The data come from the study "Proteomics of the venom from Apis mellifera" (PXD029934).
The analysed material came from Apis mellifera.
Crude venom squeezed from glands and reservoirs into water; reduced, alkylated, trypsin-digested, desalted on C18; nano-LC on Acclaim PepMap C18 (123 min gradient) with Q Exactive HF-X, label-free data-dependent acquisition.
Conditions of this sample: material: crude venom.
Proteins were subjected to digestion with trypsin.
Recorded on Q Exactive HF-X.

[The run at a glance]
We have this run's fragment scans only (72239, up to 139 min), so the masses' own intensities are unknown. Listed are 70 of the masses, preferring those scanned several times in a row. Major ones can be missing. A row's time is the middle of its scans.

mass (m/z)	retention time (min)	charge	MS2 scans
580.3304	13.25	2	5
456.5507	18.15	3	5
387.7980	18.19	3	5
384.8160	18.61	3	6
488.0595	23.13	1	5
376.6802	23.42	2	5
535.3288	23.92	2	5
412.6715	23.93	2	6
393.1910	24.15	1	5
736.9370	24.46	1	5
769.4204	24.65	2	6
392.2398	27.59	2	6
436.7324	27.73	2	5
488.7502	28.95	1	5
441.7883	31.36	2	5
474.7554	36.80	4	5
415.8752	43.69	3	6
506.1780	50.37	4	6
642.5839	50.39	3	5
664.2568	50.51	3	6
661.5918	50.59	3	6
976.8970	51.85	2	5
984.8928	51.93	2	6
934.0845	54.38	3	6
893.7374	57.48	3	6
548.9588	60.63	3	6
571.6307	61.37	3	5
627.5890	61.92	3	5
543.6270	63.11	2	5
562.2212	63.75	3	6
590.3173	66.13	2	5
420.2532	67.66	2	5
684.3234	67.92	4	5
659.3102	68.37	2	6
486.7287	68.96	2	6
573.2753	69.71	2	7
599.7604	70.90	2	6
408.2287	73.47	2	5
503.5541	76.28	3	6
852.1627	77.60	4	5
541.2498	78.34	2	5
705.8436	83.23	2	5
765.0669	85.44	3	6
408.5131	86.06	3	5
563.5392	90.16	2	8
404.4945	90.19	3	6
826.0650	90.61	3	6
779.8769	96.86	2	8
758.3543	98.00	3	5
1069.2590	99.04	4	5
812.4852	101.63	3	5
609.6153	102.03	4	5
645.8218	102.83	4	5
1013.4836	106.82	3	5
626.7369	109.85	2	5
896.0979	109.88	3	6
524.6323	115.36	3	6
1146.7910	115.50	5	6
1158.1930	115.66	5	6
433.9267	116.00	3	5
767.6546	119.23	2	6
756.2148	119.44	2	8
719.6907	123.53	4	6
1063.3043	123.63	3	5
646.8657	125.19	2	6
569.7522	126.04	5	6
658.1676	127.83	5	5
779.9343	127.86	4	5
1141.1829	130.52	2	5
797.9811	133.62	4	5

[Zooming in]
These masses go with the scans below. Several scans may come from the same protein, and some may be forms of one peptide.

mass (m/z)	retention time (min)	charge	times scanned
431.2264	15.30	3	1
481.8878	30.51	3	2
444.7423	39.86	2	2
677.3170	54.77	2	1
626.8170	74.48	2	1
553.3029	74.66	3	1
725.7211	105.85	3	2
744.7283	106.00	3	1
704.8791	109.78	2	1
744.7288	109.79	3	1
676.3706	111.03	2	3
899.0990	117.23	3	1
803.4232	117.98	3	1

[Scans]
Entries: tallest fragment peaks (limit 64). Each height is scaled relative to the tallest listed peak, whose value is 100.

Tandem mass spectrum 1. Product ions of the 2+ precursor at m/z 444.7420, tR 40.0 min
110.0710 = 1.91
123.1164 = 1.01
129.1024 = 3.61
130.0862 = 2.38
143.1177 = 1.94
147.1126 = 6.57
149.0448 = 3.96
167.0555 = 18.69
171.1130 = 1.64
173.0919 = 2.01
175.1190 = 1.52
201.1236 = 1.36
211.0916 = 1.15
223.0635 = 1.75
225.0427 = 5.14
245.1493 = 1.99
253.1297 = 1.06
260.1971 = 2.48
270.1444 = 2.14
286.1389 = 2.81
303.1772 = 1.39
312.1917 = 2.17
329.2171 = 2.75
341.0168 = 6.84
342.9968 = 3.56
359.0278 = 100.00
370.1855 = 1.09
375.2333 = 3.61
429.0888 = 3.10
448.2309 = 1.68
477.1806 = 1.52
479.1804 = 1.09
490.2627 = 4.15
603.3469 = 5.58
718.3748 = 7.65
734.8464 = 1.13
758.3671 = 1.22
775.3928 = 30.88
Suggested sequence: IGDLDLSR (prob. 0.99)
Source protein: CLIP domain-containing serine protease (550671, A0A7M7GM85)
Annotation:
  175.1190 y1
  375.2333 y3
  490.2627 y4
  603.3469 y5
  718.3748 y6
  775.3928 y7
  171.1130 b2
  286.1389 b3
  758.3671 y7-NH3
  143.1177 a2

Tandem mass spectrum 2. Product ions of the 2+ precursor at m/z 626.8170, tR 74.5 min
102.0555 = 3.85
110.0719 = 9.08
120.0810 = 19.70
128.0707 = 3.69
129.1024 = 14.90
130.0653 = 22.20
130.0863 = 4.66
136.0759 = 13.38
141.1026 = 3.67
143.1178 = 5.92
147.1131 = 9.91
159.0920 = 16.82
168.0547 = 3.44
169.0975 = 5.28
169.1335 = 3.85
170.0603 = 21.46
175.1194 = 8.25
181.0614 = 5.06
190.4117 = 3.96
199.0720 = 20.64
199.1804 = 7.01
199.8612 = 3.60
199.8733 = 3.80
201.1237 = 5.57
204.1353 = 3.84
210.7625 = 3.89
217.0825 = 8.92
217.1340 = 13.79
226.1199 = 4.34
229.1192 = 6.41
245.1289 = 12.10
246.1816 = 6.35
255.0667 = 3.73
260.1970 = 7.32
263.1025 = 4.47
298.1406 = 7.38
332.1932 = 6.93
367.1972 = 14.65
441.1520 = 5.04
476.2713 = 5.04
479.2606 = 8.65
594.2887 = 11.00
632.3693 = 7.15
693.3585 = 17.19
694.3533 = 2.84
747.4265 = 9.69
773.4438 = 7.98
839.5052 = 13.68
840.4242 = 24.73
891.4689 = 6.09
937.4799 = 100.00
Suggested sequence: ESVPFVDFQGK (prob. 0.99)
Source protein: Plexin domain-containing protein 2 isoform X1 (LOC725788, A0A7M7GPP4)
Annotation:
  147.1131 y1
  204.1353 y2
  332.1932 y3
  479.2606 y4
  594.2887 y5
  693.3585 y6
  840.4242 y7
  937.4799 y8
  217.0825 b2
  129.1024 y1-H2O
  130.0863 y1-NH3
  199.0720 b2-H2O
  298.1406 b3-H2O
  102.0555 a1
  217.1340 int PF-CO
  245.1289 int PF
  263.1025 int DF
  120.0810 imm(F)

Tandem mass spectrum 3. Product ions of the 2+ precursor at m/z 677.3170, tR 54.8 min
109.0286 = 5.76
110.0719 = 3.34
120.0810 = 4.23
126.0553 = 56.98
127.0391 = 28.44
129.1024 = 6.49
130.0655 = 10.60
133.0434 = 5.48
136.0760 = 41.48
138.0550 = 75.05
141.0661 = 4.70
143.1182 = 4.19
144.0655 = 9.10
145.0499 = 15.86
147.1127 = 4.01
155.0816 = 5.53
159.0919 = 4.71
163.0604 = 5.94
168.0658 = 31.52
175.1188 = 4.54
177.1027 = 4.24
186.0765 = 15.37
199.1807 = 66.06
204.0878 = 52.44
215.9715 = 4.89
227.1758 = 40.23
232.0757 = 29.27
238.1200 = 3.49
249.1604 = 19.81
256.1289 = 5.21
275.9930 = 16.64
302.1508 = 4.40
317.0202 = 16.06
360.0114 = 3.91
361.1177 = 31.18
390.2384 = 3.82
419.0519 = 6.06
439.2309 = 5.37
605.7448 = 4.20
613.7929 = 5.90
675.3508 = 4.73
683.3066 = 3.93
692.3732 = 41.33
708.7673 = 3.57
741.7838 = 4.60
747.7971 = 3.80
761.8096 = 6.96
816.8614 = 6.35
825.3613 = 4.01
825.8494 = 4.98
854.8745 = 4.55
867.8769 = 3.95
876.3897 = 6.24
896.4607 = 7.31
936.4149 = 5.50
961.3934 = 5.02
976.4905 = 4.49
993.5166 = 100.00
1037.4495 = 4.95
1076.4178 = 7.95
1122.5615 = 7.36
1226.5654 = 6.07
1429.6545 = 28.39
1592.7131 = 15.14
Suggested sequence: C(cam)AEPGFPGVYTR (prob. 0.99)
Source protein: CLIP domain-containing serine protease (550671, A0A7M7GM85)
Annotation:
  175.1188 y1
  439.2309 y3
  692.3732 y6
  896.4607 y8
  993.5166 y9
  1122.5615 y10
  232.0757 b2
  361.1177 b3
  675.3508 y6-NH3
  976.4905 y9-NH3
  133.0434 a1
  302.1508 int PGF
  120.0810 imm(F)
  136.0760 imm(Y)

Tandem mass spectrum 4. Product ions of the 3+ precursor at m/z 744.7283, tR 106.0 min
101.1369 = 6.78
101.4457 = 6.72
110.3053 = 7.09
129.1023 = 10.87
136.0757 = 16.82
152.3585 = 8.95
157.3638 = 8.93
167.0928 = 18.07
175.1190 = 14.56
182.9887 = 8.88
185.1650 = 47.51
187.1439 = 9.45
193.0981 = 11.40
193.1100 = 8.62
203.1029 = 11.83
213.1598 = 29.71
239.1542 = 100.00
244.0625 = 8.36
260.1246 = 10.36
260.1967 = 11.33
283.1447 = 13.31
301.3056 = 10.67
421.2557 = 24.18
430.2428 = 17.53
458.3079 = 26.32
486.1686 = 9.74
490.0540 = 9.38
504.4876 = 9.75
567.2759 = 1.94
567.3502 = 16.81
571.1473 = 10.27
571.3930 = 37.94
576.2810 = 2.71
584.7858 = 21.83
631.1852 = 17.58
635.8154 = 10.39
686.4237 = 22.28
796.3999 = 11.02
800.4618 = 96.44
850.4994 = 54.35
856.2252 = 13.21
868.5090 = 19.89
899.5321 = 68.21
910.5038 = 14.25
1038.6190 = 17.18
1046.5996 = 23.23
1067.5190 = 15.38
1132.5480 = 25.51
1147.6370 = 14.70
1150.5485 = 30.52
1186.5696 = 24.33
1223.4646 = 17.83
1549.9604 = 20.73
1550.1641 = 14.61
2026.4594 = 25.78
Suggested sequence: LIH(cam)PDYSTTTFVNDIAVLR (prob. 0.50) / (cam)-LIHPDYSTTTFVNDIAVLR (prob. 0.20)
The peaks do not settle the modification site.
Source protein: CLIP domain-containing serine protease (550671, A0A7M7GM85), if the peptide is right
Annotation (top candidate):
  175.1190 y1
  458.3079 y4
  571.3930 y5
  686.4237 y6
  800.4618 y7
  899.5321 y8
  1046.5996 y9
  1147.6370 y10
  421.2557 b3
  796.3999 b6
  1186.5696 b10
  1067.5190 b9-H2O
  584.7858 b10-H2O²⁺
  136.0757 imm(Y)

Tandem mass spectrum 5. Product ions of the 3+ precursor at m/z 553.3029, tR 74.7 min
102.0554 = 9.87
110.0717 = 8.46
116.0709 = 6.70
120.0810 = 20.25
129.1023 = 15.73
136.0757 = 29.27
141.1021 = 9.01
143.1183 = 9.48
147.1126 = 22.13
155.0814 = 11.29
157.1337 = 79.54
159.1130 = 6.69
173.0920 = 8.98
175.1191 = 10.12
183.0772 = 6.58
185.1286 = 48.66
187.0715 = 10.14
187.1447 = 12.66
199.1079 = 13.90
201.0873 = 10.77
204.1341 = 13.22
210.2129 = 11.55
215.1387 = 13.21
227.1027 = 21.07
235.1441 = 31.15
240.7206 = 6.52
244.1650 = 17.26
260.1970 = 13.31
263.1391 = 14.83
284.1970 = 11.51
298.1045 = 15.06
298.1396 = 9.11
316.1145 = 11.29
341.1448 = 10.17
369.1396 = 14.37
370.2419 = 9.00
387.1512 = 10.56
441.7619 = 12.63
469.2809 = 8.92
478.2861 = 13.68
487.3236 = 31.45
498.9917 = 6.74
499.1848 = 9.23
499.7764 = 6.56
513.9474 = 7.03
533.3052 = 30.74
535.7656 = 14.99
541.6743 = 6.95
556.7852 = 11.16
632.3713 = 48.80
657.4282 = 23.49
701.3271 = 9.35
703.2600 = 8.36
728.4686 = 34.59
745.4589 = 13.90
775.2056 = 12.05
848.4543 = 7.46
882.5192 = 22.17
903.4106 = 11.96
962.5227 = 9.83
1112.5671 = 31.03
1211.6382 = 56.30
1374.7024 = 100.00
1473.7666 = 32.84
Suggested sequence: ALVYVDDHLVGTLSR (prob. 0.99)
Source protein: Beta-galactosidase (LOC725756, A0A7M7FYN8)
Annotation:
  175.1191 y1
  533.3052 y5
  632.3713 y6
  745.4589 y7
  882.5192 y8
  441.7619 y8²⁺
  1112.5671 y10
  556.7852 y10²⁺
  1211.6382 y11
  1374.7024 y12
  1473.7666 y13
  185.1286 b2
  284.1970 b3
  157.1337 a2
  187.1447 int TL-CO
  215.1387 int TL
  235.1441 int VY-CO
  263.1391 int VY
  110.0717 imm(H)
  136.0757 imm(Y)

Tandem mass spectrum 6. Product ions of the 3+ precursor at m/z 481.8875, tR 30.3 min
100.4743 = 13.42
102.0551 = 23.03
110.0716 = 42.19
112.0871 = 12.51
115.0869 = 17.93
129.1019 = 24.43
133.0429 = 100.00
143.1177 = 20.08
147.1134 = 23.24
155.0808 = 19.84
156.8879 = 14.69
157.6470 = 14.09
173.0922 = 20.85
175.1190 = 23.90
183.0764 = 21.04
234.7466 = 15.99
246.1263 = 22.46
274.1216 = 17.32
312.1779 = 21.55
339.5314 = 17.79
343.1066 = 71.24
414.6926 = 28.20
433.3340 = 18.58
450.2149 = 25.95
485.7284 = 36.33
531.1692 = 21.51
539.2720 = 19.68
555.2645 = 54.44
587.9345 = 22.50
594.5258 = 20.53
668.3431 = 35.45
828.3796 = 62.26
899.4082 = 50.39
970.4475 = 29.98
Suggested sequence: EAC(cam)LAAC(cam)LNEHR (prob. 0.99)
Source protein: Uncharacterized protein LOC410975 isoform X3 (LOC410975, A0A7M7INF2)
Annotation:
  175.1190 y1
  312.1779 y2
  555.2645 y4
  668.3431 y5
  828.3796 y6
  414.6926 y6²⁺
  899.4082 y7
  450.2149 y7²⁺
  970.4475 y8
  485.7284 y8²⁺
  183.0764 b2-H2O
  343.1066 b3-H2O
  102.0551 a1
  173.0922 a2
  246.1263 int C(cam)L-CO
  274.1216 int C(cam)L
  110.0716 imm(H)
  112.0871 imm(R-NH3)
  133.0429 imm(C(cam))

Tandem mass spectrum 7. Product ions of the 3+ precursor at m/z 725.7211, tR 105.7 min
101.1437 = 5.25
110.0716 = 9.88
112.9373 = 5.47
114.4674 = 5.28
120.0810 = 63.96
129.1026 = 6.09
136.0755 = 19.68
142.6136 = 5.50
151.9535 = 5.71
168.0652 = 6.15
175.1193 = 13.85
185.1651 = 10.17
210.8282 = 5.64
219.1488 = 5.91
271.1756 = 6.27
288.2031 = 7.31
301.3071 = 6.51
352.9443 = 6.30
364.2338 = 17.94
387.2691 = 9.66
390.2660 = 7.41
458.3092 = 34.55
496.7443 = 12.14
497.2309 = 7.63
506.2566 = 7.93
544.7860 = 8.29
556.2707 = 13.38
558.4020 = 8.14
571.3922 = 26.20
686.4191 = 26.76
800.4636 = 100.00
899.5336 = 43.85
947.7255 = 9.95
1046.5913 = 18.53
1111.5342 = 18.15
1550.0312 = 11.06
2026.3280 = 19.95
Suggested sequence: LIHPDYSTTTFVNDIAVLR (prob. 0.99)
Source protein: CLIP domain-containing serine protease (550671, A0A7M7GM85)
Annotation:
  175.1193 y1
  288.2031 y2
  387.2691 y3
  458.3092 y4
  571.3922 y5
  686.4191 y6
  800.4636 y7
  899.5336 y8
  1046.5913 y9
  364.2338 b3
  271.1756 y2-NH3
  1111.5342 b10-H2O
  556.2707 b10-H2O²⁺
  110.0716 imm(H)
  120.0810 imm(F)
  136.0755 imm(Y)

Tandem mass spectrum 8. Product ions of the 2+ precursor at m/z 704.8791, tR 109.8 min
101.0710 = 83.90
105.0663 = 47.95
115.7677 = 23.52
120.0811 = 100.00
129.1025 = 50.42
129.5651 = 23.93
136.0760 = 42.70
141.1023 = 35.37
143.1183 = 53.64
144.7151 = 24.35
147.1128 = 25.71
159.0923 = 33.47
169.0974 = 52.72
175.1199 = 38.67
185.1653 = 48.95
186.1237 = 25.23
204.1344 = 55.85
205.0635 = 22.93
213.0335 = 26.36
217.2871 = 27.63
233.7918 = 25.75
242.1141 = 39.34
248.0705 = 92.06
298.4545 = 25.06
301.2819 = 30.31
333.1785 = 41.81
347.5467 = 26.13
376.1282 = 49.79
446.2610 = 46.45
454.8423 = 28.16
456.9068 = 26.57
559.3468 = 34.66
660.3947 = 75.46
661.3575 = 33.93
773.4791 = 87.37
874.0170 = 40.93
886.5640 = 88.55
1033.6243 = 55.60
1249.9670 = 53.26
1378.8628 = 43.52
Suggested sequence: SC(cam)QFLITLLE(cam)K (prob. 0.65) / SC(cam)QFLITLLEK(cam) (prob. 0.10)
The peaks do not settle the modification site.
Source protein: CLIP domain-containing serine protease (550671, A0A7M7GM85), if the peptide is right
Annotation (top candidate):
  147.1128 y1
  333.1785 y2
  446.2610 y3
  559.3468 y4
  660.3947 y5
  773.4791 y6
  886.5640 y7
  1033.6243 y8
  661.3575 y10²⁺
  248.0705 b2
  376.1282 b3
  129.1025 y1-H2O
  101.0710 imm(Q)
  120.0811 imm(F)

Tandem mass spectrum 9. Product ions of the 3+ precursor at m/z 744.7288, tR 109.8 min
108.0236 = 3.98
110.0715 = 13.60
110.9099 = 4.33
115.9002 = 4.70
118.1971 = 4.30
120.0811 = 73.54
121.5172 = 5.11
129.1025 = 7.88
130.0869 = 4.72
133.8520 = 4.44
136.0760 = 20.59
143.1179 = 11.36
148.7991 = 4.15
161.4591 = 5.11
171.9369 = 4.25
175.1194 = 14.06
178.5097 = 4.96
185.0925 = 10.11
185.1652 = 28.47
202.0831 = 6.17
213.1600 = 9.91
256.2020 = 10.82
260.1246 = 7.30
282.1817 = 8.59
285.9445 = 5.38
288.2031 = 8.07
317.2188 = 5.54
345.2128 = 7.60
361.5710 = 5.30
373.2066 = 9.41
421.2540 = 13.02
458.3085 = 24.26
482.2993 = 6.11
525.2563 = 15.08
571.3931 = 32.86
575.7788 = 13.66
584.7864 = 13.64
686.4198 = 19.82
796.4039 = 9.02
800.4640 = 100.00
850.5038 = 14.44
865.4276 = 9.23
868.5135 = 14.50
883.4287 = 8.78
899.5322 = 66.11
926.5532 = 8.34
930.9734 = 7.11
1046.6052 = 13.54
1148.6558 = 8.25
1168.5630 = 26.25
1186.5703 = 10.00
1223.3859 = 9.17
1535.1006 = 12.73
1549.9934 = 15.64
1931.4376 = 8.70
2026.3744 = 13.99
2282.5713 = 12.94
Suggested sequence: LIH(cam)PDYSTTTFVNDIAVLR (prob. 0.40) / (cam)-LIHPDYSTTTFVNDIAVLR (prob. 0.30)
The peaks do not settle the modification site.
Source protein: CLIP domain-containing serine protease (550671, A0A7M7GM85), if the peptide is right
Annotation (top candidate):
  175.1194 y1
  288.2031 y2
  458.3085 y4
  571.3931 y5
  686.4198 y6
  800.4640 y7
  899.5322 y8
  1046.6052 y9
  421.2540 b3
  796.4039 b6
  883.4287 b7
  1186.5703 b10
  865.4276 b7-H2O
  1168.5630 b10-H2O
  584.7864 b10-H2O²⁺
  185.1652 int VL-CO
  213.1600 int VL
  110.0715 imm(H)
  120.0811 imm(F)
  136.0760 imm(Y)

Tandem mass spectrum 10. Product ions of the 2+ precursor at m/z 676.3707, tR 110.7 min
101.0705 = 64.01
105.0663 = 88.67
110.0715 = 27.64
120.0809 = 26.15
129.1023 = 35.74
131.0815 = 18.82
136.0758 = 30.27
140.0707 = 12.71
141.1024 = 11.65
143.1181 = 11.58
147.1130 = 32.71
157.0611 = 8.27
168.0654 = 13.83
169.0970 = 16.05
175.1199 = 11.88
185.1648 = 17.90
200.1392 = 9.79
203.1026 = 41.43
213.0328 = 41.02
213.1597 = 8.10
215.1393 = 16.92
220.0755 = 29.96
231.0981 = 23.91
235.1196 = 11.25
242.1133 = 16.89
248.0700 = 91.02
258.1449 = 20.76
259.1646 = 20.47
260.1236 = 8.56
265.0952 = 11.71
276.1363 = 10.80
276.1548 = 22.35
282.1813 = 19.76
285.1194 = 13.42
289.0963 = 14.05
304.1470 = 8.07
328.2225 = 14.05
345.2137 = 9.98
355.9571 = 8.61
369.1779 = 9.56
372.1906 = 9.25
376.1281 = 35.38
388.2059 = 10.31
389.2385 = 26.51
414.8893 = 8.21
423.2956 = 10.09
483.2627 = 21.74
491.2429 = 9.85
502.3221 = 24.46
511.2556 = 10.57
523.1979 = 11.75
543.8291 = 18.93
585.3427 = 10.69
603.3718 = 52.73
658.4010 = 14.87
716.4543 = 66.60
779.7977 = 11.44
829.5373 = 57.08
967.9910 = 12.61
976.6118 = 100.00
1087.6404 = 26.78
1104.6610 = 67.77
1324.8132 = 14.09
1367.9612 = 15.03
Suggested sequence: SC(cam)QFLITLLEK (prob. 0.99)
Source protein: CLIP domain-containing serine protease (550671, A0A7M7GM85)
Annotation:
  147.1130 y1
  276.1548 y2
  389.2385 y3
  502.3221 y4
  603.3718 y5
  716.4543 y6
  829.5373 y7
  976.6118 y8
  1104.6610 y9
  248.0700 b2
  376.1281 b3
  523.1979 b4
  129.1023 y1-H2O
  258.1449 y2-H2O
  1087.6404 y9-NH3
  543.8291 y9-H2O²⁺
  220.0755 a2
  215.1393 int IT
  276.1363 int QF
  289.0963 int C(cam)Q
  328.2225 int LIT
  101.0705 imm(Q)
  120.0809 imm(F)

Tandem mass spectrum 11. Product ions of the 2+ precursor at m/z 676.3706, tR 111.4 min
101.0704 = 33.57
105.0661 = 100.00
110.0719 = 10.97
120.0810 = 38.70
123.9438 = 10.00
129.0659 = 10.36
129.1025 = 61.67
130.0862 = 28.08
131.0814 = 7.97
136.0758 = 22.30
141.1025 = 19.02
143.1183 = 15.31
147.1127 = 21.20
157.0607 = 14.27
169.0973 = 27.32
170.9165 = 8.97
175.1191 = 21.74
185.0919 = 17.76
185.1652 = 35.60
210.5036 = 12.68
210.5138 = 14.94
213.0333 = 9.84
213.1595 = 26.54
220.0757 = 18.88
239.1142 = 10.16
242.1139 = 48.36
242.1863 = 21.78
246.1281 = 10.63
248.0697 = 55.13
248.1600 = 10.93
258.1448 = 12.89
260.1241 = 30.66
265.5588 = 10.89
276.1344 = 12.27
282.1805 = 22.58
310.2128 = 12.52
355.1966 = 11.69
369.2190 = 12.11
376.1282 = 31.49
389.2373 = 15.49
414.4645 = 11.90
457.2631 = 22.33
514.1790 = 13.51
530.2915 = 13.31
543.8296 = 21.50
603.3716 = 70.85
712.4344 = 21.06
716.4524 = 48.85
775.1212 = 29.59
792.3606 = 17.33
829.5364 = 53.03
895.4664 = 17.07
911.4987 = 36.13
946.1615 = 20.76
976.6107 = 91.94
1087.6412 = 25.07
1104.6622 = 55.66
The same precursor as scan 10. Shared peaks include that scan's b3, y1, y3, y5, y6, y7, y8 and y9.
Suggested sequence: SC(cam)QFLITLLEK (prob. 0.99)
Source protein: CLIP domain-containing serine protease (550671, A0A7M7GM85)
Annotation:
  147.1127 y1
  389.2373 y3
  603.3716 y5
  716.4524 y6
  829.5364 y7
  976.6107 y8
  1104.6622 y9
  248.0697 b2
  376.1282 b3
  129.1025 y1-H2O
  130.0862 y1-NH3
  258.1448 y2-H2O
  1087.6412 y9-NH3
  543.8296 y9-H2O²⁺
  220.0757 a2
  457.2631 int TLLE
  101.0704 imm(Q)
  120.0810 imm(F)

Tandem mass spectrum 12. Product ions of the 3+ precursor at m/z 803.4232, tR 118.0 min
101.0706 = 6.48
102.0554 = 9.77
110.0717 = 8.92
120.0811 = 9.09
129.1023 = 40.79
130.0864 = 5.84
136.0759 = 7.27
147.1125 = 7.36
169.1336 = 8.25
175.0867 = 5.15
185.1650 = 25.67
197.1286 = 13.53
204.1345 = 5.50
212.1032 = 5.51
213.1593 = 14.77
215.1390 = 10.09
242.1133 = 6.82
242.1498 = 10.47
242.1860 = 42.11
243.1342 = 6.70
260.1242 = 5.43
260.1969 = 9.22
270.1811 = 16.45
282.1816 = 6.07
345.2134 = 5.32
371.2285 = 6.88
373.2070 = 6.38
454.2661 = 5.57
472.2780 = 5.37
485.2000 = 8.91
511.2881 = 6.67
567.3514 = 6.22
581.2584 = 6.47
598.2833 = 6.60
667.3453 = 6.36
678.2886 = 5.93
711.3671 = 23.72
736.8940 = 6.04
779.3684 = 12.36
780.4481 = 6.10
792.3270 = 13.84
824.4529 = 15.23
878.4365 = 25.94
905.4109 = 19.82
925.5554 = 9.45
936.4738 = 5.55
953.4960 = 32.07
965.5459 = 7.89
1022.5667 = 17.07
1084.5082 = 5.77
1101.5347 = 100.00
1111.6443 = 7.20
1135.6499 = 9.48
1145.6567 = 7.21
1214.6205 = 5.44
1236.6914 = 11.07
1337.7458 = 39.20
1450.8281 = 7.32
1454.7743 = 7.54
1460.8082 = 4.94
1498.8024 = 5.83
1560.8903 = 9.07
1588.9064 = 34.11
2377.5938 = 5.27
Suggested sequence: (cam)-GPASDILLEIQLPVINNEQC(cam)K (prob. 0.55) / GPASD(cam)ILLEIQLPVINNEQC(cam)K (prob. 0.05)
The peaks do not settle the modification site.
Source protein: CLIP domain-containing serine protease (550671, A0A7M7GM85), if the peptide is right
Annotation (top candidate):
  147.1125 y1
  678.2886 y5
  792.3270 y6
  905.4109 y7
  1101.5347 y9
  1214.6205 y10
  212.1032 b2
  485.2000 b5
  598.2833 b6
  711.3671 b7
  824.4529 b8
  953.4960 b9
  129.1023 y1-H2O
  130.0864 y1-NH3
  1084.5082 y9-NH3
  667.3453 int PVINNE
  101.0706 imm(Q)
  102.0554 imm(E)

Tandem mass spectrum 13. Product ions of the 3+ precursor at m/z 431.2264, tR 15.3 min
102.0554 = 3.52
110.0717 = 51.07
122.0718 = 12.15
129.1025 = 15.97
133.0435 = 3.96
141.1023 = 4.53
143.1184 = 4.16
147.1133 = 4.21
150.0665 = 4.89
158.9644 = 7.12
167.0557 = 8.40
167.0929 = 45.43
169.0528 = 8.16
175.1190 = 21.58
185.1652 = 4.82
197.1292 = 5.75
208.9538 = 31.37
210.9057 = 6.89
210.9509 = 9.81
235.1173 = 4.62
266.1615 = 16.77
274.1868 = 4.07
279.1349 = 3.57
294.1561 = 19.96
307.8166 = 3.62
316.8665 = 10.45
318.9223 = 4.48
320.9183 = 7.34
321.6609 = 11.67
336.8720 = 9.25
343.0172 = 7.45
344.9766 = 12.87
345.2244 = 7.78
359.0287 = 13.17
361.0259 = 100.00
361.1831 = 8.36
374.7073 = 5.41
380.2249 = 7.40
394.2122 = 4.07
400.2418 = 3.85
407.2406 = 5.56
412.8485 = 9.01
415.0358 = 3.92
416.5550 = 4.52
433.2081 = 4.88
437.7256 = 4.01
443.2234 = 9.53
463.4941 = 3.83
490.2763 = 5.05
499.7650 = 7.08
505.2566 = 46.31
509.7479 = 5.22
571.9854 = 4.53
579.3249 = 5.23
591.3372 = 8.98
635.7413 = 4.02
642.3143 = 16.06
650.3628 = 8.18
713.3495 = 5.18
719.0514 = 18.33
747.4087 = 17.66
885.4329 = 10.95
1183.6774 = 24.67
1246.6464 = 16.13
Suggested sequence: H(cam)VLTAAHC(cam)AVR (prob. 0.55) / (cam)-HVLTAAHC(cam)AVR (prob. 0.15)
The peaks do not settle the modification site.
Source protein: CLIP domain-containing serine protease (550671, A0A7M7GM85), if the peptide is right
Annotation (top candidate):
  175.1190 y1
  274.1868 y2
  345.2244 y3
  505.2566 y4
  642.3143 y5
  321.6609 y5²⁺
  713.3495 y6
  885.4329 y8
  443.2234 y8²⁺
  499.7650 y9²⁺
  294.1561 b2
  407.2406 b3
  579.3249 b5
  650.3628 b6
  394.2122 b7²⁺
  509.7479 b9²⁺
  490.2763 b4-H2O
  167.0929 a1
  266.1615 a2
  110.0717 imm(H)
  133.0435 imm(C(cam))

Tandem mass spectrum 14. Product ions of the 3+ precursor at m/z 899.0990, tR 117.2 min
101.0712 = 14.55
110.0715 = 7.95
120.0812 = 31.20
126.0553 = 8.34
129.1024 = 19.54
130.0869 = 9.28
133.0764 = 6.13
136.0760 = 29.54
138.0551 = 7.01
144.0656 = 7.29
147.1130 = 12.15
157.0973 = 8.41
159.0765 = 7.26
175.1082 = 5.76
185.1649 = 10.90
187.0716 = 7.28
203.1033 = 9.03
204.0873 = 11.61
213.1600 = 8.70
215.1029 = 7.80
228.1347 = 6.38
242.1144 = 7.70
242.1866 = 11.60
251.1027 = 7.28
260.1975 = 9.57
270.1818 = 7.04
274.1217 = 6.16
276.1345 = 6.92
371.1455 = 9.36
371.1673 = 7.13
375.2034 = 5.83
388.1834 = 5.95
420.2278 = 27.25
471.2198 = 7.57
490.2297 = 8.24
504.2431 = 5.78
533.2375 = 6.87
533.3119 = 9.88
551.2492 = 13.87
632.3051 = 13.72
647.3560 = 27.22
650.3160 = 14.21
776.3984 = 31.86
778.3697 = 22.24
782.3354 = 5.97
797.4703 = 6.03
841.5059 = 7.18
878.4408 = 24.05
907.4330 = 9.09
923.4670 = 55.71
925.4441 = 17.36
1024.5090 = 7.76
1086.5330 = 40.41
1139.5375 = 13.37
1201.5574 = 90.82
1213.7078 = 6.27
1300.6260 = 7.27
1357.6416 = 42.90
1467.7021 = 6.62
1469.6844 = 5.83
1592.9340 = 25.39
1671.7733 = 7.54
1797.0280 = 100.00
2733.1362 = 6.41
Suggested sequence: TTGQYVQFVDAQGVDYFENLC(cam)LK (prob. 0.99)
Source protein: Uncharacterized protein LOC410975 isoform X3 (LOC410975, A0A7M7INF2)
Annotation:
  147.1130 y1
  260.1975 y2
  420.2278 y3
  533.3119 y4
  647.3560 y5
  776.3984 y6
  923.4670 y7
  1086.5330 y8
  1201.5574 y9
  1300.6260 y10
  1357.6416 y11
  1671.7733 y14
  203.1033 b2
  388.1834 b4
  551.2492 b5
  650.3160 b6
  778.3697 b7
  925.4441 b8
  1024.5090 b9
  1139.5375 b10
  129.1024 y1-H2O
  130.0869 y1-NH3
  242.1866 y2-H2O
  1467.7021 y12-H2O
  242.1144 b3-H2O
  533.2375 b5-H2O
  632.3051 b6-H2O
  907.4330 b8-H2O
  175.1082 a2
  157.0973 int GV
  159.0765 int TG
  187.0716 int DA
  215.1029 int VD
  228.1347 int VQ
  274.1217 int LC(cam)
  276.1345 int QF
  375.2034 int VQF
  490.2297 int QFVD
  504.2431 int FENL
  101.0712 imm(Q)
  120.0812 imm(F)
  136.0760 imm(Y)

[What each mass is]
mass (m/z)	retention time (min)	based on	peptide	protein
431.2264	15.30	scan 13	H(cam)VLTAAHC(cam)AVR (uncertain)	CLIP domain-containing serine protease (A0A7M7GM85), if the peptide is right
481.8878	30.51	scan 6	EAC(cam)LAAC(cam)LNEHR	Uncharacterized protein LOC410975 isoform X3 (A0A7M7INF2)
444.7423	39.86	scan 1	IGDLDLSR	CLIP domain-containing serine protease (A0A7M7GM85)
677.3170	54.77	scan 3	C(cam)AEPGFPGVYTR	CLIP domain-containing serine protease (A0A7M7GM85)
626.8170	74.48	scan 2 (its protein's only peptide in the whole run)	ESVPFVDFQGK	Plexin domain-containing protein 2 isoform X1 (A0A7M7GPP4) (rests on one peptide)
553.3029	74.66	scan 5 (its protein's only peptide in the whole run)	ALVYVDDHLVGTLSR	Beta-galactosidase (A0A7M7FYN8) (rests on one peptide)
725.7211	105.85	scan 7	LIHPDYSTTTFVNDIAVLR	CLIP domain-containing serine protease (A0A7M7GM85)
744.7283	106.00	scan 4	LIH(cam)PDYSTTTFVNDIAVLR (uncertain)	CLIP domain-containing serine protease (A0A7M7GM85), if the peptide is right
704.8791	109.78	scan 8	SC(cam)QFLITLLE(cam)K (uncertain)	CLIP domain-containing serine protease (A0A7M7GM85), if the peptide is right
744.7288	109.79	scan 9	LIH(cam)PDYSTTTFVNDIAVLR (only a guess)	CLIP domain-containing serine protease (A0A7M7GM85), if the peptide is right
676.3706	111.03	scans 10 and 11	SC(cam)QFLITLLEK	CLIP domain-containing serine protease (A0A7M7GM85)
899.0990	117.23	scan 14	TTGQYVQFVDAQGVDYFENLC(cam)LK	Uncharacterized protein LOC410975 isoform X3 (A0A7M7INF2)
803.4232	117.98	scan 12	(cam)-GPASDILLEIQLPVINNEQC(cam)K (uncertain)	CLIP domain-containing serine protease (A0A7M7GM85), if the peptide is right

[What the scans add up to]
- Scans 1, 3, 7, 10 and 11: 4 peptides of CLIP domain-containing serine protease (550671, A0A7M7GM85). These scans cover residues 40-50, 168-175, 191-209 and 329-340 of its 353 residues. Scans 4, 8, 9, 12 and 13 may belong here too.
- Scans 6 and 14: 2 peptides of Uncharacterized protein LOC410975 isoform X3 (LOC410975, A0A7M7INF2). These scans cover residues 165-176 and 200-222 of its 718 residues.